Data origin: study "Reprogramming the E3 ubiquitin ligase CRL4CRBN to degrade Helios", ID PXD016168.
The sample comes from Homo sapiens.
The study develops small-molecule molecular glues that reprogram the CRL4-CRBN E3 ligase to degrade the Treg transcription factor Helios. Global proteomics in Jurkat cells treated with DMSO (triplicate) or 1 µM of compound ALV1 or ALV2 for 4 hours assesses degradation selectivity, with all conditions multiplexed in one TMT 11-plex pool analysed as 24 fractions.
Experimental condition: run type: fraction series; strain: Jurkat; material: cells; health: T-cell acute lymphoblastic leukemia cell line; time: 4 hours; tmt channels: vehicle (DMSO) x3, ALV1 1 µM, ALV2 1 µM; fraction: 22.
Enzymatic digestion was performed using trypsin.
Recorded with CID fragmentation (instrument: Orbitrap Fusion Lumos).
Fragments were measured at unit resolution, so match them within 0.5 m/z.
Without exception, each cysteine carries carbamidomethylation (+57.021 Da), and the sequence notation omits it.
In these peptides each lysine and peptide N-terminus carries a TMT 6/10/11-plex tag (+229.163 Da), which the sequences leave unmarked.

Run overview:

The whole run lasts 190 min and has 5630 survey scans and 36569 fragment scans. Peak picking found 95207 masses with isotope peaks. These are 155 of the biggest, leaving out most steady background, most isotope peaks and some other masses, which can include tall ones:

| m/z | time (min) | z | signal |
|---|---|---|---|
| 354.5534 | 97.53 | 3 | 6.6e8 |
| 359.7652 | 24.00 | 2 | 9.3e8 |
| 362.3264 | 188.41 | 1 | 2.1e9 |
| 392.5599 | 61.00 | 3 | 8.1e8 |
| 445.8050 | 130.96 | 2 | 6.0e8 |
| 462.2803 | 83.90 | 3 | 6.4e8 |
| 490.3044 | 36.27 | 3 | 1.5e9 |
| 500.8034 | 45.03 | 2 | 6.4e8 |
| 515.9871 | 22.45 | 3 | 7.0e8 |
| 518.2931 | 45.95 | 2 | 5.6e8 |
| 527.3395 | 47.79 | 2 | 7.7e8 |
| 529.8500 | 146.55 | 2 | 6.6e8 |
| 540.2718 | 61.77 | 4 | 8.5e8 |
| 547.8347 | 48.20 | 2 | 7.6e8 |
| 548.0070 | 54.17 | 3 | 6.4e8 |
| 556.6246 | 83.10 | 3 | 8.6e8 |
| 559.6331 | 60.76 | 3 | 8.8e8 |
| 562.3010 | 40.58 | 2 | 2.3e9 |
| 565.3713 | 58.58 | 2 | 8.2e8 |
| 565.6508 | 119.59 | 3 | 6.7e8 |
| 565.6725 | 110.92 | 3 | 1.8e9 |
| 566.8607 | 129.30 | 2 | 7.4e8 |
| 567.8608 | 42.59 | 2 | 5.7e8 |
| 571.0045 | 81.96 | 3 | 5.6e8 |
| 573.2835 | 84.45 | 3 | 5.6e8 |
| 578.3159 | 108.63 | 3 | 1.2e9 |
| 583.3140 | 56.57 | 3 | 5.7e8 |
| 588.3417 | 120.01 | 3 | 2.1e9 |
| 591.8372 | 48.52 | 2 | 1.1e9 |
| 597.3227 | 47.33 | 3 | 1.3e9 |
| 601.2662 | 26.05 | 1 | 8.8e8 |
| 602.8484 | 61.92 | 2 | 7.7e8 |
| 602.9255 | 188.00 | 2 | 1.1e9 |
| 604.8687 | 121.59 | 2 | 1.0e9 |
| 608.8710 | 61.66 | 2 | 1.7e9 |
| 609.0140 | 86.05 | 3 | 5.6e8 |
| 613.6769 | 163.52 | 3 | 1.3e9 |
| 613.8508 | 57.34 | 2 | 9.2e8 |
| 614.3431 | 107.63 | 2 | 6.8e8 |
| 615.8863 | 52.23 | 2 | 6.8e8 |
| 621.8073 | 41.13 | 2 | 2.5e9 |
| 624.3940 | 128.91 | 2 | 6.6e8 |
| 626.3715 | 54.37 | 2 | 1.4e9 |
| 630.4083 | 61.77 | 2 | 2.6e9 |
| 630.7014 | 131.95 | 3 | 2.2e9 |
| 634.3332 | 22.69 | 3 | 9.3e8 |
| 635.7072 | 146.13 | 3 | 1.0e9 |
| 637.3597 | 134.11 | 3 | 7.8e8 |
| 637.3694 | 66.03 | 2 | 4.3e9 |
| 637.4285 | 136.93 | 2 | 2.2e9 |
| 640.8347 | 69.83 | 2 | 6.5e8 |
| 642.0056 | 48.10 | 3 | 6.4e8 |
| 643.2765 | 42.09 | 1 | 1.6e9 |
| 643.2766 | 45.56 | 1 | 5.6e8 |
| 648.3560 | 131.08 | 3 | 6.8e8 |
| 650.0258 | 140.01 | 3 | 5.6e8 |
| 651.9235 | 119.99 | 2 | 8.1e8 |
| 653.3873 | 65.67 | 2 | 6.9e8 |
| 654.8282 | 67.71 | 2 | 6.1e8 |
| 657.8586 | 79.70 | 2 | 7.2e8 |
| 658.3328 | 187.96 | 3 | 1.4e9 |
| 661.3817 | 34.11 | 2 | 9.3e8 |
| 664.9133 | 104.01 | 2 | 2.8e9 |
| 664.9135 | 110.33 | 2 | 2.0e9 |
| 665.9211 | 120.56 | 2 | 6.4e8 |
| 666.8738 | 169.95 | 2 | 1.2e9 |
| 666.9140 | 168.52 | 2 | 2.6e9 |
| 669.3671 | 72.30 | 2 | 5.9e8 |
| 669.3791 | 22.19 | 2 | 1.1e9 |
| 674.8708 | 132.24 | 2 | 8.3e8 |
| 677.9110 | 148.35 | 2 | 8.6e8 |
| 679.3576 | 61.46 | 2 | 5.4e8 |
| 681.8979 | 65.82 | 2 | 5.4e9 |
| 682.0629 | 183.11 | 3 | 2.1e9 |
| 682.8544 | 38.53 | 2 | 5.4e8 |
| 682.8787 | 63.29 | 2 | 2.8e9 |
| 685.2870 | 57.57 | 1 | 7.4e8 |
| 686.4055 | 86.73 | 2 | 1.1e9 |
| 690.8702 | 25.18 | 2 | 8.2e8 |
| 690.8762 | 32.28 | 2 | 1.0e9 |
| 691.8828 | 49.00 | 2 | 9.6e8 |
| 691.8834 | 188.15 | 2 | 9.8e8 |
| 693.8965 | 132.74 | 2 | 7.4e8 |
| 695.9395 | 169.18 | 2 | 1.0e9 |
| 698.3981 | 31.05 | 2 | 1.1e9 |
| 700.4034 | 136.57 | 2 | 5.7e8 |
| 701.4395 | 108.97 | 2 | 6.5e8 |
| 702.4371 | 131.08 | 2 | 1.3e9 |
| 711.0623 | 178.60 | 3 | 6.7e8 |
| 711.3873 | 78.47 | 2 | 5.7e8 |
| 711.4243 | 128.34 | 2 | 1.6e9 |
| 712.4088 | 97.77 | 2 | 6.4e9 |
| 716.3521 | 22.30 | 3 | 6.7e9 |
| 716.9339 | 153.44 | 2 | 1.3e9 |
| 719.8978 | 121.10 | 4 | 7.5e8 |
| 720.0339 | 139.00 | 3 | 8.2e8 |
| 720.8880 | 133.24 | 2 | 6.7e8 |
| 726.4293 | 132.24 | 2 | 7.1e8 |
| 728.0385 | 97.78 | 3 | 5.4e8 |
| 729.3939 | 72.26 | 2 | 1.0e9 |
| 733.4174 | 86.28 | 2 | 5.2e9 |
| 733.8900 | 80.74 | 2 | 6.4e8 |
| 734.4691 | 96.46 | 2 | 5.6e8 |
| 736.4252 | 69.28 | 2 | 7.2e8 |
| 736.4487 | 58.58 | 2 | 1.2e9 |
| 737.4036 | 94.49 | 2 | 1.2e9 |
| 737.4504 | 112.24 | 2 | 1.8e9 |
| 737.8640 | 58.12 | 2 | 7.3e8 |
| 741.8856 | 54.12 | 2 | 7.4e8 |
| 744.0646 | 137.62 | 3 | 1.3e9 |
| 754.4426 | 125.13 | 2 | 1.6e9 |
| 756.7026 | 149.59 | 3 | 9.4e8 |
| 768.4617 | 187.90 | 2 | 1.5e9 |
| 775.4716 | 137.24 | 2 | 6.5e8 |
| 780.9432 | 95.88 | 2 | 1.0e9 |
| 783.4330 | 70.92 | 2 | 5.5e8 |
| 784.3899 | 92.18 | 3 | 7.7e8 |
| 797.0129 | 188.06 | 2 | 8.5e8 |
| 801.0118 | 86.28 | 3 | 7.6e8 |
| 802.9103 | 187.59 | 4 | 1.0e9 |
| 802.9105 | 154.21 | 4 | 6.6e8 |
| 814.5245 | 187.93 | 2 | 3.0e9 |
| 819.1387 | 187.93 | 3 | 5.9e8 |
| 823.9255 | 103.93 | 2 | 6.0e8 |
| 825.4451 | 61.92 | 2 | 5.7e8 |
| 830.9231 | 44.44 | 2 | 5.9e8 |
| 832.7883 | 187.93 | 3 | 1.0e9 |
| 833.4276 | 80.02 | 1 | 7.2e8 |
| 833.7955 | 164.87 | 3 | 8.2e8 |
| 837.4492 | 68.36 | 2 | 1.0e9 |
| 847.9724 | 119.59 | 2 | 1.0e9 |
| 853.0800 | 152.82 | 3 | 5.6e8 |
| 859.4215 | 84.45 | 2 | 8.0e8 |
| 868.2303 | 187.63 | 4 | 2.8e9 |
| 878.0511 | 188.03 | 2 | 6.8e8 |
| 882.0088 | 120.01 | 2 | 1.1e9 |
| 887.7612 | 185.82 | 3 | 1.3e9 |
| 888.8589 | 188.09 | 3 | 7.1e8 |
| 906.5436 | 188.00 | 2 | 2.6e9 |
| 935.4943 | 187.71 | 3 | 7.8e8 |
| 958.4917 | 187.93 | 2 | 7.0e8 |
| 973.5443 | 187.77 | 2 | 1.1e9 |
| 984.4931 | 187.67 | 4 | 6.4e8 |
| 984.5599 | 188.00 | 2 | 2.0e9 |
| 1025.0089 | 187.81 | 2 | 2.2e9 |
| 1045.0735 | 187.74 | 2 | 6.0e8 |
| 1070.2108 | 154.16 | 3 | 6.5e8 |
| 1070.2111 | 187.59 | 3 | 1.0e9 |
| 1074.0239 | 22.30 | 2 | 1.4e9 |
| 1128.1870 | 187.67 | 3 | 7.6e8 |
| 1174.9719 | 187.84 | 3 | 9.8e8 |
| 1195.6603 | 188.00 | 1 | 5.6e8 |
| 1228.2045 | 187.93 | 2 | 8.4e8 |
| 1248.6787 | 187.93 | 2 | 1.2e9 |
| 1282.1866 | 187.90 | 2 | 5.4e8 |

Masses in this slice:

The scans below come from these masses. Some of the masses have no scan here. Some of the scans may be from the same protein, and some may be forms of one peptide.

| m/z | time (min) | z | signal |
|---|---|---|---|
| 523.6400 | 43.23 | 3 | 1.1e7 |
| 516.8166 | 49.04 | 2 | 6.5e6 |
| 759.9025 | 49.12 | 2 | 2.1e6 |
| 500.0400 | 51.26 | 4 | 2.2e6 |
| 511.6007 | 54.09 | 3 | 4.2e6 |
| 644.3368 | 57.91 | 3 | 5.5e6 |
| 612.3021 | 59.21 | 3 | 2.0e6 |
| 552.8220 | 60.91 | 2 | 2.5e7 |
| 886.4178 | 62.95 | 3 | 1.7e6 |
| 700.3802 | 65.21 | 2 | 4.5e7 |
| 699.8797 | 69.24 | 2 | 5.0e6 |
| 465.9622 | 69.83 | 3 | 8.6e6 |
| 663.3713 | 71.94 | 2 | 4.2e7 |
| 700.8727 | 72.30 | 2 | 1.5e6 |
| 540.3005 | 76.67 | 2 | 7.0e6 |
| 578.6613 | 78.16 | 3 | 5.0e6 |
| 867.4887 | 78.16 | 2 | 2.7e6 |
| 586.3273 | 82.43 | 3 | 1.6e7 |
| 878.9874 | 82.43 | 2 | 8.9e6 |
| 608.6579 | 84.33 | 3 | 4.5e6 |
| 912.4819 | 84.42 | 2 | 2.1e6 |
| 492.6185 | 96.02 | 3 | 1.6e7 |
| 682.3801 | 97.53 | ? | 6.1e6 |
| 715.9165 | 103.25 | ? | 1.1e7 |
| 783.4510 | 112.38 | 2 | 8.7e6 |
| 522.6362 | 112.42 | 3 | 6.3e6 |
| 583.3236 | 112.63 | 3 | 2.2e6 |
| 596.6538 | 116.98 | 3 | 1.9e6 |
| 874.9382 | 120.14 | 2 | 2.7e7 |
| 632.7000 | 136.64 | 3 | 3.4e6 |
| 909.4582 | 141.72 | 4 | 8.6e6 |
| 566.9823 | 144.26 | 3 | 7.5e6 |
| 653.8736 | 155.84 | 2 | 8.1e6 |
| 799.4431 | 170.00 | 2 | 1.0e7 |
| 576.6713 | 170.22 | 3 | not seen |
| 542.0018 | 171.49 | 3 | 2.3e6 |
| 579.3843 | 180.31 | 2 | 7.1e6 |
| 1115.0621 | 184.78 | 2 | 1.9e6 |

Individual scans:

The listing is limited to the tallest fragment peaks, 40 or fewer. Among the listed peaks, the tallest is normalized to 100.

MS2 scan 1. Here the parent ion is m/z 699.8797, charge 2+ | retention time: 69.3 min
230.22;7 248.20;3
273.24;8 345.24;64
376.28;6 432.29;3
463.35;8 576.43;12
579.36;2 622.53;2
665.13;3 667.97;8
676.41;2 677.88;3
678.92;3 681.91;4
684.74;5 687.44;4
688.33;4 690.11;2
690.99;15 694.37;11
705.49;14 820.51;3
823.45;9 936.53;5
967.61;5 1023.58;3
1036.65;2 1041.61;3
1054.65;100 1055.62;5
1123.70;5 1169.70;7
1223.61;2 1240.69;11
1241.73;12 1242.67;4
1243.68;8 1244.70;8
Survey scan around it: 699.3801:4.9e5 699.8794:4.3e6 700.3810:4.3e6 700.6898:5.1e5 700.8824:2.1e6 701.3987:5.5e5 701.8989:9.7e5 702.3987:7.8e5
Candidates, best first:
#1 N[+0.9840]SFDELSK (0.99)
Ions assigned:
1054.65  y7+
345.24  b1+
690.99  precursor-H2O++
705.49  y4+
576.43  y3+
694.37  b4+
823.45  b5+
463.35  y2+
376.28  y1+
1055.62  y7+ isotope
936.53  b6+
967.61  y6+
687.44  y4-H2O+
1023.58  b7+
820.51  y5+
432.29  b2+
1036.65  y7-H2O+
579.36  b3+
676.41  b4-H2O+

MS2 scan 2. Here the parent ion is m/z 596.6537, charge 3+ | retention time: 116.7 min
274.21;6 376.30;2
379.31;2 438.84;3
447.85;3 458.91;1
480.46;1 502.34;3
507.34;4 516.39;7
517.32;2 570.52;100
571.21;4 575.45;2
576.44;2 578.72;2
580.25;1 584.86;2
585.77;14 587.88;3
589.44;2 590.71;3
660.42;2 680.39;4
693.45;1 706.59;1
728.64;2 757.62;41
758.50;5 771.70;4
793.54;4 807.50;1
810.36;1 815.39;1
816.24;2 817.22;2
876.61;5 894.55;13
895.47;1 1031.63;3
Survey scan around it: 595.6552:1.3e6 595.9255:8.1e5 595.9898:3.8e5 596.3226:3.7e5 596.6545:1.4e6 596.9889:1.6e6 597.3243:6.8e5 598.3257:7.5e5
Candidates, best first:
#1 MGVYITHPAWEVR (0.99)
Ions assigned:
757.62  y6+ or b11++
894.55  y7+ or b6+
516.39  b7++
274.21  y2+
507.34  b7-H2O++
793.54  b5+
680.39  b4+
1031.63  b7+
660.42  y5+
379.31  y6++
589.44  y4+

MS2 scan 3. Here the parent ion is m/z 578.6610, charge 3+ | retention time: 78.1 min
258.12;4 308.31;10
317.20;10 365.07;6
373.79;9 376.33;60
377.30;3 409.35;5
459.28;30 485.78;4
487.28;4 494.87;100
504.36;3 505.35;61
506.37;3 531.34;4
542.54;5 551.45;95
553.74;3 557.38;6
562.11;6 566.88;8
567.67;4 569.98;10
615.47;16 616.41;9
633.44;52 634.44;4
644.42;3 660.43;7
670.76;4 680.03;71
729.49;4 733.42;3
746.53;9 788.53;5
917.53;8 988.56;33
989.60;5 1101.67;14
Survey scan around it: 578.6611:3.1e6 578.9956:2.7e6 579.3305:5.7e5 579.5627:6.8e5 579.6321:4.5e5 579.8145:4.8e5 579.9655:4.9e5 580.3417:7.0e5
Candidates, best first:
#1 TSIEQEALQEK (0.99)
Ions assigned:
494.87  b7++
551.45  b8++
680.03  b10++
505.35  y2+
376.33  y1+
633.44  y3+
988.56  b7+
459.28  b6++
615.47  b9++ or y3-H2O+
1101.67  b8+
317.20  y3++
746.53  y4+
373.79  y4++
917.53  b6+
660.43  b4+
989.60  b7+ isotope
788.53  b5+
542.54  b8-H2O++
409.35  y5++
487.28  y2-H2O+
729.49  y4-NH3+
634.44  y3+ isotope
531.34  b3+
485.78  b7-H2O++
506.37  y2+ isotope
377.30  y1+ isotope

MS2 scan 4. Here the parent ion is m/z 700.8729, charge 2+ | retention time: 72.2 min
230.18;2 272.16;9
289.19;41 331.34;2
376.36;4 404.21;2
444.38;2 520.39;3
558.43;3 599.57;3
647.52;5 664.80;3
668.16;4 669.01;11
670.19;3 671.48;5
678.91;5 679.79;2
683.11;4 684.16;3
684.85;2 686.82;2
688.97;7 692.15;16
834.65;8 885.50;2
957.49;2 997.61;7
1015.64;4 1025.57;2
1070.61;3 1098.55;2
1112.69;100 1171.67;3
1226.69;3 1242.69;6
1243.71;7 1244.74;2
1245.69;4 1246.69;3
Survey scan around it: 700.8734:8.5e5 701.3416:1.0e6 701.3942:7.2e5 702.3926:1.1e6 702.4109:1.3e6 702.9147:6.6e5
Candidates, best first:
#1 TINLYYN[+0.9840]NR (0.99)
Ions assigned:
1112.69  b7+
289.19  y2+
692.15  precursor-H2O++
272.16  y2-NH3+
834.65  b5+
997.61  b6+
671.48  b4+
1226.69  b8+
1070.61  y8+
558.43  b3+
331.34  b1+
444.38  b2+
404.21  y3+
957.49  y7+

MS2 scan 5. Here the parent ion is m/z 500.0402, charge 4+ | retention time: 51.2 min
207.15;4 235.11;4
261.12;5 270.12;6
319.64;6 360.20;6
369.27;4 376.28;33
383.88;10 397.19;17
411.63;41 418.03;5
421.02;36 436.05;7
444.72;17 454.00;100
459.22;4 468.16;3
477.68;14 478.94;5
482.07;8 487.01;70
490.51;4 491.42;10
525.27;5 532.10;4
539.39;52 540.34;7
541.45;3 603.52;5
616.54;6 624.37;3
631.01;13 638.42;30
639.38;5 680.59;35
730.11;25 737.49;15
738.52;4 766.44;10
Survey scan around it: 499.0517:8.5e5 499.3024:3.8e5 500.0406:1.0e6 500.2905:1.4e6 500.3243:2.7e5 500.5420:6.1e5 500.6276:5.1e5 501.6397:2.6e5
Candidates, best first:
#1 ASHLQPHPYVVYK (0.99)
Ions assigned:
454.00  y9+++ or b10+++
487.01  b11+++
539.39  y2+
411.63  y8+++
421.02  b9+++
680.59  y9++ or b10++
376.28  y1+
638.42  y3+ or b4+
730.11  b11++
737.49  y4+
631.01  b9++
766.44  b5+
383.88  b5++
616.54  y8++
525.27  b3+
369.27  y4++
738.52  y4+ isotope

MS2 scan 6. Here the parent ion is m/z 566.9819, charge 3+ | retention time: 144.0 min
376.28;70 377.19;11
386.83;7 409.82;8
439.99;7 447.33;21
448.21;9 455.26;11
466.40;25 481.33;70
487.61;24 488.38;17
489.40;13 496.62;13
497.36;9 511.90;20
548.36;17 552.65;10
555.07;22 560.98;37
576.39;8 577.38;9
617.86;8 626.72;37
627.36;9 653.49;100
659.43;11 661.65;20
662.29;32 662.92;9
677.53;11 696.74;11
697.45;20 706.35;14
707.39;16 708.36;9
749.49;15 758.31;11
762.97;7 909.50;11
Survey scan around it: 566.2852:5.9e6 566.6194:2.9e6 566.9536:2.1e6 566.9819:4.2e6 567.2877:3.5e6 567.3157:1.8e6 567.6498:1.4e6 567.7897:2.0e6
Candidates, best first:
#1 AFMAVCIETAK (0.99)
Ions assigned:
653.49  b10-H2O++
376.28  y1+
626.72  b9++ or y9++
662.29  b10++
447.33  y2+
511.90  b7++
548.36  y3+
749.49  b5+
455.26  b6++
677.53  y4+
909.50  b6+
377.19  y1+ isotope
659.43  y4-H2O+
576.39  b8++
386.83  y5-H2O++

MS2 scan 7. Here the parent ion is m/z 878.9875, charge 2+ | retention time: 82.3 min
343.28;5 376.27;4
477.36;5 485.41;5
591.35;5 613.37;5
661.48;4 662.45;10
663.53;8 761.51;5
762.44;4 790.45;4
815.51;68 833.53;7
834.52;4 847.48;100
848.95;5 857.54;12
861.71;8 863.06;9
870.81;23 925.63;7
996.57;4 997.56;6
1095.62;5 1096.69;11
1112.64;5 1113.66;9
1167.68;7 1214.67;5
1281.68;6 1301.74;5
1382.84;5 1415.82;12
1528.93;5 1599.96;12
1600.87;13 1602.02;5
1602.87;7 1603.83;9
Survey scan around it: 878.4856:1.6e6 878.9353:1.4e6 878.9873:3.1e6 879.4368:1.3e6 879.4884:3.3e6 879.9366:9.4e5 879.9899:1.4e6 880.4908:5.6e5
Candidates, best first:
#1 LNSTGMYVANTK (0.99)
Ions assigned:
815.51  b6-H2O+
662.45  y4+
833.53  b6+
591.35  y3+
1112.64  y8+
477.36  y2+
761.51  y5+
343.28  b1+
834.52  b6+ isotope
996.57  b7+
376.27  y1+

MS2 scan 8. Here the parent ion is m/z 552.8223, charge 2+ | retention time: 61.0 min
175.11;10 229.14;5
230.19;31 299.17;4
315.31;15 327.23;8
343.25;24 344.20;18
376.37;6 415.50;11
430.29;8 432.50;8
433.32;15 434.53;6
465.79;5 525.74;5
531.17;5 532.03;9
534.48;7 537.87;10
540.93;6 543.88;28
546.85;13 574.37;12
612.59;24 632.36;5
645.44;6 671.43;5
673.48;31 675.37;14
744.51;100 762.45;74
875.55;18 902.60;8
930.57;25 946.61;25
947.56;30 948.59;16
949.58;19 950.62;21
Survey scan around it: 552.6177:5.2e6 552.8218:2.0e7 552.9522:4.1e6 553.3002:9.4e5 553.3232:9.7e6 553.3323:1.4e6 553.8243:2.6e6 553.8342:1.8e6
Candidates, best first:
#1 ISGSVAWR (0.99)
Ions assigned:
744.51  b6+
762.45  y7+
673.48  b5+
543.88  precursor-H2O++
930.57  b7+
343.25  b1+
315.31  a1+
675.37  y6+
574.37  b4+
175.11  y1+
430.29  b2+
902.60  a7+
645.44  a5+

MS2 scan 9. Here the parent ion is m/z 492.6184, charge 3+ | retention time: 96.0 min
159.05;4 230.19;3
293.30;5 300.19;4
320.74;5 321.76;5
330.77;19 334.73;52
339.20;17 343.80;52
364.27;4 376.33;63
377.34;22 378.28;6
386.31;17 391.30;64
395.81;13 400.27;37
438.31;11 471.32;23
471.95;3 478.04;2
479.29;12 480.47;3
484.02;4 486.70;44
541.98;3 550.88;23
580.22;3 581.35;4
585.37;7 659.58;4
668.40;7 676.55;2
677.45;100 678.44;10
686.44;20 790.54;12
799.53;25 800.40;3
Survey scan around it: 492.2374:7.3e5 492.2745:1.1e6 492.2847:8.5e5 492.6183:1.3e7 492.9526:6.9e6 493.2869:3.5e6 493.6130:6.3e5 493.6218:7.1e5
Candidates, best first:
#1 AHFTIWDK (0.99)
Ions assigned:
677.45  y3+
391.30  b5-H2O++
376.33  y1+
334.73  b4-H2O++
343.80  b4++
486.70  precursor-H2O+++
400.27  b5++
799.53  b5+
550.88  b7++
377.34  y1+ isotope
686.44  b4+
339.20  y3++
395.81  y4++
790.54  y4+
438.31  b2+
678.44  y3+ isotope
585.37  b3+
668.40  b4-H2O+
293.30  b3++
159.05  imm. W
800.40  b5+ isotope
541.98  b7-H2O++

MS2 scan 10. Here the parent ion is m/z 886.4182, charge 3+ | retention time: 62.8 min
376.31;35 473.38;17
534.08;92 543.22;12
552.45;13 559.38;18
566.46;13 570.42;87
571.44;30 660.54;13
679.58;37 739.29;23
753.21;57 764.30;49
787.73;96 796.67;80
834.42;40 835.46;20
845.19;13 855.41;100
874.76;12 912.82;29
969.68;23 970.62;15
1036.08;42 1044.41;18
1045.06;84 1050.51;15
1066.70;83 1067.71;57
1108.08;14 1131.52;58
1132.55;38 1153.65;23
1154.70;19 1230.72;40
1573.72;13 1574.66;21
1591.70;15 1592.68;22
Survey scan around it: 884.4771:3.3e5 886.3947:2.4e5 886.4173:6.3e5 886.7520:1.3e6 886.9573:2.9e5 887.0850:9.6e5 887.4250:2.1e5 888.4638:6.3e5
Candidates, best first:
#1 VDDCDCHPEFSPPSSQPPK (0.99)
Ions assigned:
534.08  y8++
570.42  y3+
1066.70  y8+
796.67  b11++
1131.52  b7+
1067.71  y8+ isotope
753.21  b10++
764.30  y12++
834.42  b5+
1132.55  b7+ isotope
679.58  b9++
376.31  y1+
571.44  y3+ isotope
912.82  y14++
1153.65  y9+
969.68  y7+
835.46  b5+ isotope
1154.70  y9+ isotope
1044.41  b16++
559.38  b3+
473.38  y2+
970.62  y7+ isotope
1591.70  b11+
845.19  b12++
552.45  y3-H2O+
566.46  b7++
1573.72  b11-H2O+

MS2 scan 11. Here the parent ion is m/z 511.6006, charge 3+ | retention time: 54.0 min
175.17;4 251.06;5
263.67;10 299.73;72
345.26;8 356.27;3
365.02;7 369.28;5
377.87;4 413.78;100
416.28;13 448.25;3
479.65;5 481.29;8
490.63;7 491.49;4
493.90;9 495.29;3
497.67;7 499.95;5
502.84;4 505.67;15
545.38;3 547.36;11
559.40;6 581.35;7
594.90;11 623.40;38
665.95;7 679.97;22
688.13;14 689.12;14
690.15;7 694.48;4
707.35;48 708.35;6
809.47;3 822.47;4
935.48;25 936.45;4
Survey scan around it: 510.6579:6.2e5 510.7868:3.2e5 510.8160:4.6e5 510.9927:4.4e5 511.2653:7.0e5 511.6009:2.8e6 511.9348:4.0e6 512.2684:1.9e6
Candidates, best first:
#1 RPDLDCMAGLR (0.99)
Ions assigned:
413.78  b5++
299.73  b3++
707.35  y6+
623.40  b9++
935.48  y8+
679.97  b10++
505.67  precursor-H2O+++
416.28  y4+
594.90  b8++
547.36  y5+
493.90  b6++
345.26  y3+
581.35  b3-NH3+
559.40  b7++
708.35  y6+ isotope
175.17  y1+
822.47  y7+
694.48  b4-NH3+
936.45  y8+ isotope
809.47  b5-NH3+
356.27  b4++

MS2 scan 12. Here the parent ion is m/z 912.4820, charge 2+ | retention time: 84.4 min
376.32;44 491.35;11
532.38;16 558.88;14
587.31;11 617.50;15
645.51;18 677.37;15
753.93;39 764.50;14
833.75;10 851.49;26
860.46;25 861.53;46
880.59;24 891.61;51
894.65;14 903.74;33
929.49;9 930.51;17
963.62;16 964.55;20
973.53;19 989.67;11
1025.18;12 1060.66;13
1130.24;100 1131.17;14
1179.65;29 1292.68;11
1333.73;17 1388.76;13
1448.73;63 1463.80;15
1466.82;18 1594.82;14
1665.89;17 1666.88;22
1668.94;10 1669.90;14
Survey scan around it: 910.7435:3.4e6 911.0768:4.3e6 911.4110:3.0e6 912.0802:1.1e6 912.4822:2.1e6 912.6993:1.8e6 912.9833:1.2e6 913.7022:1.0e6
Candidates, best first:
#1 MGNLSQLSSGEDK (0.99)
Ions assigned:
1448.73  b12+
376.32  y1+
903.74  precursor-H2O++
1179.65  y9+
851.49  y6+
860.46  b6+
964.55  y7+
973.53  b7+
645.51  b4+
1333.73  b11+
532.38  b3+
677.37  y4+
617.50  a4+
1463.80  y12+
764.50  y5+
1060.66  b8+
1388.76  y11-H2O+
491.35  y2+
1292.68  y10+

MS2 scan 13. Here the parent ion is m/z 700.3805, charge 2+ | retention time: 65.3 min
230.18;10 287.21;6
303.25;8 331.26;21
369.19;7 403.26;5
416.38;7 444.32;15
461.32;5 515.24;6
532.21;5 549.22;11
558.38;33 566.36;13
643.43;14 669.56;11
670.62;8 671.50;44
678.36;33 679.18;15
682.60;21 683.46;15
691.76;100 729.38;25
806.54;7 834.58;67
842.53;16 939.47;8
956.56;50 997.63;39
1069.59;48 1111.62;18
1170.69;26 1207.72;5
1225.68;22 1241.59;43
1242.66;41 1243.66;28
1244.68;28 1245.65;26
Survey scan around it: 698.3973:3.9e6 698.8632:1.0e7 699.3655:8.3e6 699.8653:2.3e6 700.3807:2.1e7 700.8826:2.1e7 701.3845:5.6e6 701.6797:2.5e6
Relative to scan 4, this peptide measures about 0.98 Da lighter. Recurring here: that scan's b1+, b2+, b3+, b4+, b5+ and b6+.
Candidates, best first:
#1 TINLYYNNR (0.99)
Ions assigned:
691.76  precursor-H2O++
834.58  b5+
956.56  y7+
1069.59  y8+
671.50  b4+
997.63  b6+
558.38  b3+
729.38  y5+
1225.68  b8+
331.26  b1+
1111.62  b7+
842.53  y6+
444.32  b2+
643.43  a4+
566.36  y4+
549.22  y4-NH3+
939.47  y7-NH3+
303.25  a1+
806.54  a5+
416.38  a2+
403.26  y3+
1207.72  b8-H2O+

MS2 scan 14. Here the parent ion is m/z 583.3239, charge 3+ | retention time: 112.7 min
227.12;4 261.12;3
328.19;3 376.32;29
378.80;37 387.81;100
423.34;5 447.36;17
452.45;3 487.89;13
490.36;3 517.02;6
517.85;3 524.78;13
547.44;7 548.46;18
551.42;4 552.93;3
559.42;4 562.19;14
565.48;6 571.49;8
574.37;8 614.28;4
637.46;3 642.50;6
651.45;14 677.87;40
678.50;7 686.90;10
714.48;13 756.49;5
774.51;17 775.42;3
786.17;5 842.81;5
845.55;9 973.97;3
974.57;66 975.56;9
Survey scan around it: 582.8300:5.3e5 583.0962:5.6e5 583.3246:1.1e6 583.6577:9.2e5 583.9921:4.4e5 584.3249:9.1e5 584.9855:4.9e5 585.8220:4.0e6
Candidates, best first:
#1 ELLEMEPETAK (0.99)
Ions assigned:
387.81  y5++
974.57  b6+
677.87  b10-H2O++
378.80  y5-H2O++
376.32  y1+
548.46  y3+
774.51  y5+
447.36  y2+
651.45  b9++
487.89  b6++
714.48  b4+
845.55  b5+
975.56  b6+ isotope
642.50  b9-H2O++
423.34  b5++
756.49  y5-H2O+
452.45  y6++
775.42  y5+ isotope

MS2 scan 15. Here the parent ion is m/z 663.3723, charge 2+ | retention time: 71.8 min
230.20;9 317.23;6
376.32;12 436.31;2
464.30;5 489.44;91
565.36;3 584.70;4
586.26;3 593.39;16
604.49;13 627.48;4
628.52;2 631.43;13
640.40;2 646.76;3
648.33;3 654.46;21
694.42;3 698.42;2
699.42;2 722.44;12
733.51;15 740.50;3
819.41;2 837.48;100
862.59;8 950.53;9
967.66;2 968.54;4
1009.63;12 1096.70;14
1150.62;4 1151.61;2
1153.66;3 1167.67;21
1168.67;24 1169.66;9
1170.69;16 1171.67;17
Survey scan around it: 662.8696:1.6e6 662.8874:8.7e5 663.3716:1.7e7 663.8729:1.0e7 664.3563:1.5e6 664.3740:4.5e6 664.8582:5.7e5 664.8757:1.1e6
Candidates, best first:
#1 SFEEDLK (0.99)
Ions assigned:
837.48  b5+
489.44  y2+
654.46  precursor-H2O++
593.39  b3+
733.51  y4+
604.49  y3+
1009.63  y6+
722.44  b4+
376.32  y1+
950.53  b6+
862.59  y5+
317.23  b1+
464.30  b2+
565.36  a3+
694.42  a4+
819.41  b5-H2O+
436.31  a2+

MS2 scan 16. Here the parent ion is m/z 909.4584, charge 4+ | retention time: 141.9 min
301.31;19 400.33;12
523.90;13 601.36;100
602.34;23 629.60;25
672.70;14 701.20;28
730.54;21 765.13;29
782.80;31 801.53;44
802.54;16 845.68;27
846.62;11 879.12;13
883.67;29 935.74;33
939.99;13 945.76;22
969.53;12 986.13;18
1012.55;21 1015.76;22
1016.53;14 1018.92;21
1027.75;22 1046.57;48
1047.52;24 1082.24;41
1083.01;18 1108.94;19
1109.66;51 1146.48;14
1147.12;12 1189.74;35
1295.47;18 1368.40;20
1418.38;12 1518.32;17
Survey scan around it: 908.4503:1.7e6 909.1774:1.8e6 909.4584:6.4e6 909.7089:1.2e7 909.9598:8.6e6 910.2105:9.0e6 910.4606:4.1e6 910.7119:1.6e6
Candidates, best first:
#1 TAQQN[+0.9840]GDTPEAQGLDITTYGESNLVAEPQK (0.70)
#2 TAQQ[+0.9840]NGDTPEAQGLDITTYGESNLVAEPQK (0.05)
#3 TAQ[+0.9840]QNGDTPEAQGLDITTYGESNLVAEPQK (0.05)
Ions assigned (first sequence):
601.36  y3+
1046.57  b8+
801.53  y5+
935.74  b16++
782.80  y12++
883.67  y14++
701.20  y11++
1047.52  b8+ isotope
602.34  y3+ isotope
1027.75  b18-H2O++
730.54  y4+
1368.40  b24++
301.31  y3++
986.13  b17++
1295.47  y22++
802.54  y5+ isotope
672.70  y10++ or b11++
1146.48  b20++ or y19++
879.12  b15++
523.90  b8++
939.99  y15++

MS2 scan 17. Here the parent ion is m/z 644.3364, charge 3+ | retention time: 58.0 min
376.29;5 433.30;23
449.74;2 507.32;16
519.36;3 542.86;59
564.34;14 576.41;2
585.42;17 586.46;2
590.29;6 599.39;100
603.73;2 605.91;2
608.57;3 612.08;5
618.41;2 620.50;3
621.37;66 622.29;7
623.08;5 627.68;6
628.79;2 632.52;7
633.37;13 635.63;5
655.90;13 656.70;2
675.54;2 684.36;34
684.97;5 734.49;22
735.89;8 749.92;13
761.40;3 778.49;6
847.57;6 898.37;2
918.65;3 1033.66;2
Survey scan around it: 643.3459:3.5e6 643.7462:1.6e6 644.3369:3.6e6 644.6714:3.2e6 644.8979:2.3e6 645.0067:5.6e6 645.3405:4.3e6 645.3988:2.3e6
Candidates, best first:
#1 GSEEEHDALIGMGK (0.99)
Ions assigned:
599.39  b9++
621.37  y4+
542.86  b8++
684.36  b11++
433.30  y2+
734.49  y5+
507.32  b7++
564.34  y3+
749.92  b12++
655.90  b10++
622.29  y4+ isotope
847.57  y6+
590.29  b9-H2O++
778.49  b13++
376.29  y1+
918.65  y7+
761.40  b5+
1033.66  y8+
449.74  b6++
898.37  b6+

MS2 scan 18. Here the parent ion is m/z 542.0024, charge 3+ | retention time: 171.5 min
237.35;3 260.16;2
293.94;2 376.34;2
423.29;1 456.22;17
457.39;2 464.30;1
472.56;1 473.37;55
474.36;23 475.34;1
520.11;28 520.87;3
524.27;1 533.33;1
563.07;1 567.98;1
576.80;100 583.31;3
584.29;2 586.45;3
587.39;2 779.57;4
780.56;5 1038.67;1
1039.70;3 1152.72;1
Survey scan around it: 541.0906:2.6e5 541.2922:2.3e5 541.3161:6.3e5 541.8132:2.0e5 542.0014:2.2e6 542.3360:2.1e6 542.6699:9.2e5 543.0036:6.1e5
Candidates, best first:
#1 ILPPEMQLPK (0.99)
Ions assigned:
576.80  b8++
473.37  y2+
520.11  b7++
474.36  y2+ isotope
779.57  b5+
586.45  y3+
237.35  y2++
376.34  y1+
1038.67  b7+

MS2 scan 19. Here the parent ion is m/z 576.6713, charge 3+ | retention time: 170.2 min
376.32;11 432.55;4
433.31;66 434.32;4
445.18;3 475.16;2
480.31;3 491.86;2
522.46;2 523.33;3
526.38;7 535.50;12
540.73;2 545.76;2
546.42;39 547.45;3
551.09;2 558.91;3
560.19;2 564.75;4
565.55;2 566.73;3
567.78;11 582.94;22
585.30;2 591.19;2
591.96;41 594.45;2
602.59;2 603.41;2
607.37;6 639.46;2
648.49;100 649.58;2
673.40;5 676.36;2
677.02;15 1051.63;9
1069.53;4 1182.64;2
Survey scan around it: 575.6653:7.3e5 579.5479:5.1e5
Candidates, best first:
#1 YLTPYDSLLGK (0.99)
Ions assigned:
648.49  b9++
433.31  y2+
591.96  b8++
546.42  y3+
582.94  b8-H2O++
677.02  b10++
535.50  b7++
376.32  y1+
1051.63  b7-H2O+
526.38  b7-H2O++
607.37  b3+
1069.53  b7+
547.45  y3+ isotope
491.86  b6++
1182.64  b8+
639.46  b9-H2O++

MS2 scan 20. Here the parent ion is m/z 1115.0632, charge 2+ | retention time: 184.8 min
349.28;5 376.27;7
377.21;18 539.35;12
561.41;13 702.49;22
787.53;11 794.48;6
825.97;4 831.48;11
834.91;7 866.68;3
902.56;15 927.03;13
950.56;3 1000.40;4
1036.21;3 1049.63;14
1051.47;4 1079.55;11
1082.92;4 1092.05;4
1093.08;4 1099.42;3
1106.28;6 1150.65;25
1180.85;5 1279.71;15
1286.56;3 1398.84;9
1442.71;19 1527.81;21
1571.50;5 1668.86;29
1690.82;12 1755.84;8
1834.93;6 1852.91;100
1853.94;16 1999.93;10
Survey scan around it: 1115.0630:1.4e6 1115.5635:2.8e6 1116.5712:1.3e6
Candidates, best first:
#1 FPSPEYETFAEYYK (0.99)
Ions assigned:
1852.91  y13+
1668.86  y11+
1150.65  y7+
702.49  y3+
1527.81  b11+
1442.71  y9+
377.21  b1+
1853.94  b13+
902.56  y5+
1279.71  y8+
1049.63  y6+
927.03  y13++
561.41  b3+
1690.82  b12+
539.35  y2+
1079.55  b7+
831.48  y4+
787.53  b5+
1398.84  b10+
1755.84  y12+
834.91  y11++
376.27  y1+
1106.28  precursor-H2O++
1834.93  y13-H2O+
349.28  a1+
825.97  y11-H2O++
950.56  b6+

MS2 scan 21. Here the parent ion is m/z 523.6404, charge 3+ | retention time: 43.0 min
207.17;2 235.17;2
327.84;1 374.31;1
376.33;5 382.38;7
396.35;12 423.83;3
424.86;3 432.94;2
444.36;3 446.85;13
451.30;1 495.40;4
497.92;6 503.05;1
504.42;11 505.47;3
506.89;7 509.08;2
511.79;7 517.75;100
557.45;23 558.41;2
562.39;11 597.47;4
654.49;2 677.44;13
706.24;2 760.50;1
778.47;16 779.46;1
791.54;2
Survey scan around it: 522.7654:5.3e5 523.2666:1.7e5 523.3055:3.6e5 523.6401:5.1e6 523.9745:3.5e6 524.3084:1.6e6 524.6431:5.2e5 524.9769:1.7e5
Candidates, best first:
#1 TLIPHTDGEK (0.99)
Ions assigned:
517.75  precursor-H2O+++
557.45  b3+
778.47  y5+
677.44  y4+
446.85  b6++
396.35  b5++
504.42  b7++
562.39  y3+
506.89  y7++
497.92  y7-H2O++
376.33  y1+
597.47  b9++
495.40  b7-H2O++
444.36  b2+
791.54  b5+
654.49  b4+
558.41  b3+ isotope
779.46  y5+ isotope

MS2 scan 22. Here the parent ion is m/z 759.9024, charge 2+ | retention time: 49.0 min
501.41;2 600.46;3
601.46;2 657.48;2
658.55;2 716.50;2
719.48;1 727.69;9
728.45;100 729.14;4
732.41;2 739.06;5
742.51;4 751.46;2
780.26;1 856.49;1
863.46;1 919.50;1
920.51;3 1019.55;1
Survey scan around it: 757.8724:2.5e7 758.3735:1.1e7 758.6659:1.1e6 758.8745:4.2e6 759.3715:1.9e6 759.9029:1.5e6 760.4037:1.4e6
Candidates, best first:
#1 ASIVGPPM[+15.9949]SCVR (0.90)
Ions assigned:
600.46  b4+
657.48  b5+
501.41  b3+

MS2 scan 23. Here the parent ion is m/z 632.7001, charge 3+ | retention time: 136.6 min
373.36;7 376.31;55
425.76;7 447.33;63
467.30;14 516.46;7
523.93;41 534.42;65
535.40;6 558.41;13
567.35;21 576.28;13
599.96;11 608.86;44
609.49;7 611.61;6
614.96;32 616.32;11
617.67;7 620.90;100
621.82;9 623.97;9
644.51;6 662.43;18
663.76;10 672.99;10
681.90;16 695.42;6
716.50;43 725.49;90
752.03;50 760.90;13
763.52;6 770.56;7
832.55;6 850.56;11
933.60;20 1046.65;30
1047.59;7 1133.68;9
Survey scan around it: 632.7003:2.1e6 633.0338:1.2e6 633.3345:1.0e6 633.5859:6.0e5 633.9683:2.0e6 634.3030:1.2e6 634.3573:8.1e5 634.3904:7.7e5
Candidates, best first:
#1 ALLQDYISTQSAK (0.99)
Ions assigned:
725.49  b11++
534.42  y3+
447.33  y2+
376.31  y1+
752.03  b12-H2O++
608.86  b9-H2O++
716.50  b11-H2O++
523.93  b7++
1046.65  b7+
567.35  b8++
933.60  b6+
662.43  y4+
681.90  b10++
467.30  b6++
760.90  b12++
558.41  b8-H2O++
850.56  y6+
672.99  b10-H2O++
1133.68  b8+
1047.59  b7+ isotope
516.46  y3-H2O+
770.56  b5+
425.76  y6++
644.51  y4-H2O+
832.55  y6-H2O+
763.52  y5+
535.40  y3+ isotope

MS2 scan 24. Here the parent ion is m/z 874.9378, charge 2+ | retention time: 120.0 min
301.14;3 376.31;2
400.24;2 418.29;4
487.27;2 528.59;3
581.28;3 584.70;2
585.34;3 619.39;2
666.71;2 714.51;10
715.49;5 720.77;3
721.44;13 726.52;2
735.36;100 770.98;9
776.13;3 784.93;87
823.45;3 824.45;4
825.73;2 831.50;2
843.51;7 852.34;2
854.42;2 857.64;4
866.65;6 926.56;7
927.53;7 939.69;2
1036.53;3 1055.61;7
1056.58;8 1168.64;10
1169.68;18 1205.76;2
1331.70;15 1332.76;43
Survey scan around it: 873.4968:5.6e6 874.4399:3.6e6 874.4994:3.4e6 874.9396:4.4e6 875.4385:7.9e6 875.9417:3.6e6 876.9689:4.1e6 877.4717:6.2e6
Candidates, best first:
#1 QENLPDEIYHVY (0.99)
Ions assigned:
735.36  b10++
1331.70  b9+
1168.64  b8+
714.51  b4+
1055.61  b7+
926.56  b6+
715.49  b4+ isotope
418.29  y3+
581.28  y4+
823.45  y6+
487.27  b2+
400.24  y3-H2O+

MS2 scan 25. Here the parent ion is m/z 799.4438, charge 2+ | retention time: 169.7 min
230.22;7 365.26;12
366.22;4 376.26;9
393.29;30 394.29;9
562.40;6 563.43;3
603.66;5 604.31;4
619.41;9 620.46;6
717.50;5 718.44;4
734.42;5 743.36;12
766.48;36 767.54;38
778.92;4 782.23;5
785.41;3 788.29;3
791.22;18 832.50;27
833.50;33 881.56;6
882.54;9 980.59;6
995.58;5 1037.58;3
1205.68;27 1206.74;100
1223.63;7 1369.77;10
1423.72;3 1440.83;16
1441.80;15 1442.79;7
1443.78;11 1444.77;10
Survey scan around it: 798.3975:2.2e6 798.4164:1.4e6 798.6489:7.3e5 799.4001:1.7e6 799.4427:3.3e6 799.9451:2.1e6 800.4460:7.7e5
Candidates, best first:
#1 YPNLDFGWK (0.99)
Ions assigned:
766.48  y4+
393.29  b1+
1205.68  y8+
832.50  b5+
791.22  precursor-NH3++
365.26  a1+
619.41  y3+
394.29  b1+ isotope
376.26  y1+
881.56  y5+
562.40  y2+
717.50  b4+
603.66  y8++
604.31  b3+

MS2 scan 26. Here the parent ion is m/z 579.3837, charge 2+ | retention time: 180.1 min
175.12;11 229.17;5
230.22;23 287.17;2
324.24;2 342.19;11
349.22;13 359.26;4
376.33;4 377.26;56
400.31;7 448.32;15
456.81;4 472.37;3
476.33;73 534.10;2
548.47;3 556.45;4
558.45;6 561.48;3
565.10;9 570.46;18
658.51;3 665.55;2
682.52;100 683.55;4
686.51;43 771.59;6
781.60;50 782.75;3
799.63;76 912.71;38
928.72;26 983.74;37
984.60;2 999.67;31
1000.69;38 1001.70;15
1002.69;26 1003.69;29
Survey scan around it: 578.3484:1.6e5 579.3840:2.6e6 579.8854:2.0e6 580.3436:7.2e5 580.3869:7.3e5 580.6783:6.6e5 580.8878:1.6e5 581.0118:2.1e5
Candidates, best first:
#1 FVPLILAR (0.99)
Ions assigned:
682.52  y6+
799.63  b5+
476.33  b2+
377.26  b1+
781.60  y7+
686.51  b4+
912.71  b6+
983.74  b7+
570.46  precursor-H2O++
448.32  a2+
349.22  a1+
175.12  y1+
342.19  y3-NH3+ or y6++
771.59  a5+
229.17  y2-NH3+
683.55  y6+ isotope
359.26  y3+
782.75  y7+ isotope
658.51  a4+
472.37  y4+
665.55  y6-NH3+
984.60  b7+ isotope

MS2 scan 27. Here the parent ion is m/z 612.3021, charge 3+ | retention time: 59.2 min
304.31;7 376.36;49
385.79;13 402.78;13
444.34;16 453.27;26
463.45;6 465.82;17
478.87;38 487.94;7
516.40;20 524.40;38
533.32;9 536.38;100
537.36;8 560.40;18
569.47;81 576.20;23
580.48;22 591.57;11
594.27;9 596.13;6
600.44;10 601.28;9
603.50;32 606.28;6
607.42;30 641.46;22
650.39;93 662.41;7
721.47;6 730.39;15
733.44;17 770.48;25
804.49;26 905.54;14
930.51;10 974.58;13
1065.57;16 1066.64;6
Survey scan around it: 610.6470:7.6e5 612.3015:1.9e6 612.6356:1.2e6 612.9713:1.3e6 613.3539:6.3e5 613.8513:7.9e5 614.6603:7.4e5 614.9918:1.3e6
Candidates, best first:
#1 METAAATCYACK (0.99)
Ions assigned:
536.38  y2+
650.39  b10++
376.36  y1+
524.40  b8-H2O++
607.42  y3+
804.49  b6+
453.27  b7++
770.48  y4+
641.46  b10-H2O++
516.40  y6++
465.82  y5++
733.44  b5+
444.34  b7-H2O++
1065.57  b8+
730.39  b11++
905.54  b7+
385.79  y4++
402.78  b6++
930.51  y5+
533.32  b8++
537.36  y2+ isotope
662.41  b4+
304.31  y3++
1066.64  b8+ isotope
721.47  b11-H2O++

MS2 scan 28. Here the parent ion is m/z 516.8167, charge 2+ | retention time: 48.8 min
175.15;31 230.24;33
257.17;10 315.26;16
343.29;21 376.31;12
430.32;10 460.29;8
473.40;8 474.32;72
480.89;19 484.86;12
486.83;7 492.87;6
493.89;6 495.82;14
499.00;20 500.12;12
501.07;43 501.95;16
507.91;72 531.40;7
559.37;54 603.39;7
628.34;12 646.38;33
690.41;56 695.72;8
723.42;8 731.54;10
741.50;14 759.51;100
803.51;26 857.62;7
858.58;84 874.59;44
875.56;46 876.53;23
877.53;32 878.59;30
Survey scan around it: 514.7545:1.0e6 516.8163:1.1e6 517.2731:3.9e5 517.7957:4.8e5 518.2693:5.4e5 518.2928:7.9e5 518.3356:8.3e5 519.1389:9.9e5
Candidates, best first:
#1 ISESLVR (0.99)
Ions assigned:
759.51  b5+
858.58  b6+
507.91  precursor-H2O++
474.32  y4+
690.41  y6+
559.37  b3+
646.38  b4+
175.15  y1+
343.29  b1+
315.26  a1+
741.50  b5-H2O+
628.34  b4-H2O+
257.17  y2-NH3+
430.32  b2+
531.40  a3+
603.39  y5+

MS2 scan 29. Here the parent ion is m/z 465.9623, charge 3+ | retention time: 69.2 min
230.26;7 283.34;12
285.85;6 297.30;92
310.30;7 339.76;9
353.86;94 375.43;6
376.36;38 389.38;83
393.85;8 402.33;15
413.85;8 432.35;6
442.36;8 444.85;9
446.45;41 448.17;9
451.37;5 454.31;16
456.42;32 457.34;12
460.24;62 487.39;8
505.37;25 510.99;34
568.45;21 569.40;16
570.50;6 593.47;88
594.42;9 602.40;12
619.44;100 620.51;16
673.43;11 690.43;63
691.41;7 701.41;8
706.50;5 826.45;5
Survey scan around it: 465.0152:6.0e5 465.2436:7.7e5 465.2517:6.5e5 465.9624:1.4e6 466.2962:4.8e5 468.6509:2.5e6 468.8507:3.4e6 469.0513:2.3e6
Candidates, best first:
#1 LLHLANEK (0.99)
Ions assigned:
619.44  y3+
353.86  b4++
297.30  b3++
593.47  b3+
389.38  b5++
690.43  y4+
460.24  precursor-H2O+++
446.45  b6++
376.36  y1+
510.99  b7++
456.42  b2+
505.37  y2+
620.51  y3+ isotope
402.33  y5++
602.40  y3-NH3+
457.34  b2+ isotope
673.43  y4-NH3+
594.42  b3+ isotope
487.39  y2-H2O+
310.30  y3++
691.41  y4+ isotope
706.50  b4+

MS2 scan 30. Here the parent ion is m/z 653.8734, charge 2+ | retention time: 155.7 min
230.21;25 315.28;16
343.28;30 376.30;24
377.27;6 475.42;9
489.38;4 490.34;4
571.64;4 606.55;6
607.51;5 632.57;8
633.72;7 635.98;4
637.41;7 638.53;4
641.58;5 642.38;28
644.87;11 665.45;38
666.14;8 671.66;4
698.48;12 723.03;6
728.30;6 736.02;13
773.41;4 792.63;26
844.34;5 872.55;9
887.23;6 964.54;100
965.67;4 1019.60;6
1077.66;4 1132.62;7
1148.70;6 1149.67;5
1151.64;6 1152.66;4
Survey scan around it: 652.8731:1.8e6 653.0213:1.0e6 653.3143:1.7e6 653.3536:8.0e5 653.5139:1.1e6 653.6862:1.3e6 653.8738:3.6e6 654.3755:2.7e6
Candidates, best first:
#1 IPSDMVFLR (0.99)
Ions assigned:
964.54  y8+
665.45  y5+
343.28  b1+
642.38  b4+
315.28  a1+
644.87  precursor-H2O++
872.55  b6+
1132.62  b8+
1019.60  b7+
965.67  y8+ isotope
773.41  b5+

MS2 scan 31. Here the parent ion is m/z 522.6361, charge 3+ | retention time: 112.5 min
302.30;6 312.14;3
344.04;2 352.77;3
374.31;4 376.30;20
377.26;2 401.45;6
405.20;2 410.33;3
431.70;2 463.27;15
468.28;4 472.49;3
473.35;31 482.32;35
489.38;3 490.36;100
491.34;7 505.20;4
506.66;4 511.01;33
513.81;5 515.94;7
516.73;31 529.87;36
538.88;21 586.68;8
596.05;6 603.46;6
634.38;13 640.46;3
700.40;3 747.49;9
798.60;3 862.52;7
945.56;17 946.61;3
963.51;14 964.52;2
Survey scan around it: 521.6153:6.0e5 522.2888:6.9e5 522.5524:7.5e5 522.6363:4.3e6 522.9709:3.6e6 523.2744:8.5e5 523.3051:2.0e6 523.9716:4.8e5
Candidates, best first:
#1 QFELDTLNK (0.99)
Ions assigned:
490.36  y2+
529.87  b7-H2O++
482.32  b6++
473.35  b6-H2O++ or y2-NH3+
516.73  precursor-H2O+++
538.88  b7++
376.30  y1+
945.56  b6-H2O+
963.51  b6+
634.38  b3+
747.49  b4+
862.52  b5+
491.34  y2+ isotope
603.46  y3+
302.30  y3++
505.20  b2+
374.31  b4++
946.61  b6-H2O+ isotope
352.77  y4++
410.33  y5++
964.52  b6+ isotope
377.26  y1+ isotope

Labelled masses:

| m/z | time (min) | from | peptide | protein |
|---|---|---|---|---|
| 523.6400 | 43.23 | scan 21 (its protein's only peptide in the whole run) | TLIPHTDGEK | TFAP4 (rests on one peptide) |
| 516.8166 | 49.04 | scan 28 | ISESLVR | UBR4 |
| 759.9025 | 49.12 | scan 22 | ASIVGPPM[+15.9949]SCVR | DICER1 |
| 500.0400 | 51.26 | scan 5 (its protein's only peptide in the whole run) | ASHLQPHPYVVYK | RPGRIP1L (rests on one peptide) |
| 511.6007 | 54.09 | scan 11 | RPDLDCMAGLR | CEP78 |
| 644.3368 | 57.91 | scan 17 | GSEEEHDALIGMGK | TNRC18 |
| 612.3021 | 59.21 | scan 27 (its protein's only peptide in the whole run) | METAAATCYACK | ATP11A (rests on one peptide) |
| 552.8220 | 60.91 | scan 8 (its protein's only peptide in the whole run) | ISGSVAWR | NGLY1 (rests on one peptide) |
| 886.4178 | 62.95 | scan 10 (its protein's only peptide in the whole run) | VDDCDCHPEFSPPSSQPPK | TTC3 (rests on one peptide) |
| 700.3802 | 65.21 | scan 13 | TINLYYNNR | UBR4 |
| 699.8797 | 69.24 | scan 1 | N[+0.9840]SFDELSK | UBR4 |
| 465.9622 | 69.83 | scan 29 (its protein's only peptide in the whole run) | LLHLANEK | NCAPH (rests on one peptide) |
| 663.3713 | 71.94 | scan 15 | SFEEDLK | DICER1 |
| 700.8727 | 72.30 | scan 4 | TINLYYN[+0.9840]NR | UBR4 |
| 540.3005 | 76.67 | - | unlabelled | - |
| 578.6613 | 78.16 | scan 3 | TSIEQEALQEK | CEP78 |
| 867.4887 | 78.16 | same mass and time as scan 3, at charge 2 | TSIEQEALQEK | CEP78 |
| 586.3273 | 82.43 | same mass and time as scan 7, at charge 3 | LNSTGMYVANTK | UBR4 |
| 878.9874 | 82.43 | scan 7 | LNSTGMYVANTK | UBR4 |
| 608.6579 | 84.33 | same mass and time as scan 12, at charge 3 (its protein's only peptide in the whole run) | MGNLSQLSSGEDK | NCOA4 (rests on one peptide) |
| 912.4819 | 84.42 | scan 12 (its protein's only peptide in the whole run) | MGNLSQLSSGEDK | NCOA4 (rests on one peptide) |
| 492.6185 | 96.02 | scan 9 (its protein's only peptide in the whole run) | AHFTIWDK | MRPL39 (rests on one peptide) |
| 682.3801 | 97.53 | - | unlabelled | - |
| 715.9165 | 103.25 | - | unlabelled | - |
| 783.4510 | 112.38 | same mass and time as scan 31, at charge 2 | QFELDTLNK | FAT1 |
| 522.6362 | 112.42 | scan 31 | QFELDTLNK | FAT1 |
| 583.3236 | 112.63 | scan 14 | ELLEMEPETAK | DICER1 |
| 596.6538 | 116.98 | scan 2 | MGVYITHPAWEVR | FAT1 |
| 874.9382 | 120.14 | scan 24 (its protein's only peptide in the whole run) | QENLPDEIYHVY | NTMT1 (rests on one peptide) |
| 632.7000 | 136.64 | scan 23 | ALLQDYISTQSAK | AARSD1 |
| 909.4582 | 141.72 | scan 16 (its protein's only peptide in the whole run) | TAQQN[+0.9840]GDTPEAQGLDITTYGESNLVAEPQK (site uncertain) | NCAPH (rests on one peptide) |
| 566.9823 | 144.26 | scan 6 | AFMAVCIETAK | UBR4 |
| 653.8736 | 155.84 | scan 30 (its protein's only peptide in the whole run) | IPSDMVFLR | ATP9B (rests on one peptide) |
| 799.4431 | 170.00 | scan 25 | YPNLDFGWK | DICER1 |
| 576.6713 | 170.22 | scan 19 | YLTPYDSLLGK | TNRC18 |
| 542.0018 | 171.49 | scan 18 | ILPPEMQLPK | FAT1 |
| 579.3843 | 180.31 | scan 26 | FVPLILAR | UBR4 |
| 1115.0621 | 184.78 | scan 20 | FPSPEYETFAEYYK | DICER1 |

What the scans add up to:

- Scans 1, 4, 6, 7, 13, 26 and 28: 6 peptides of E3 ubiquitin-protein ligase UBR4 (UBR4, Q5T4S7). These scans cover residues 850-857, 1751-1757, 2321-2332, 3589-3597, 3809-3816 and 4308-4318 of its 5183 residues.
- Scans 2, 18 and 31: 3 peptides of Protocadherin Fat 1 (FAT1, Q14517). These scans cover residues 59-71, 2140-2148 and 2693-2702 of its 4588 residues.
- Scans 3 and 11: 2 peptides of Centrosomal protein of 78 kDa (CEP78, Q5JTW2). These scans cover residues 220-230 and 452-462 of its 689 residues.
- Scans 14, 15, 20, 22 and 25: 5 peptides of Endoribonuclease Dicer (DICER1, Q9UPY3). These scans cover residues 571-577, 677-688, 960-973, 1091-1099 and 1856-1866 of its 1922 residues.
- Scans 16 and 29: 2 peptides of Condensin complex subunit 2 (NCAPH, Q15003). These scans cover residues 598-627 and 715-722 of its 741 residues.
- Scans 17 and 19: 2 peptides of Trinucleotide repeat-containing gene 18 protein (TNRC18, O15417). These scans cover residues 1578-1591 and 1665-1675 of its 2968 residues.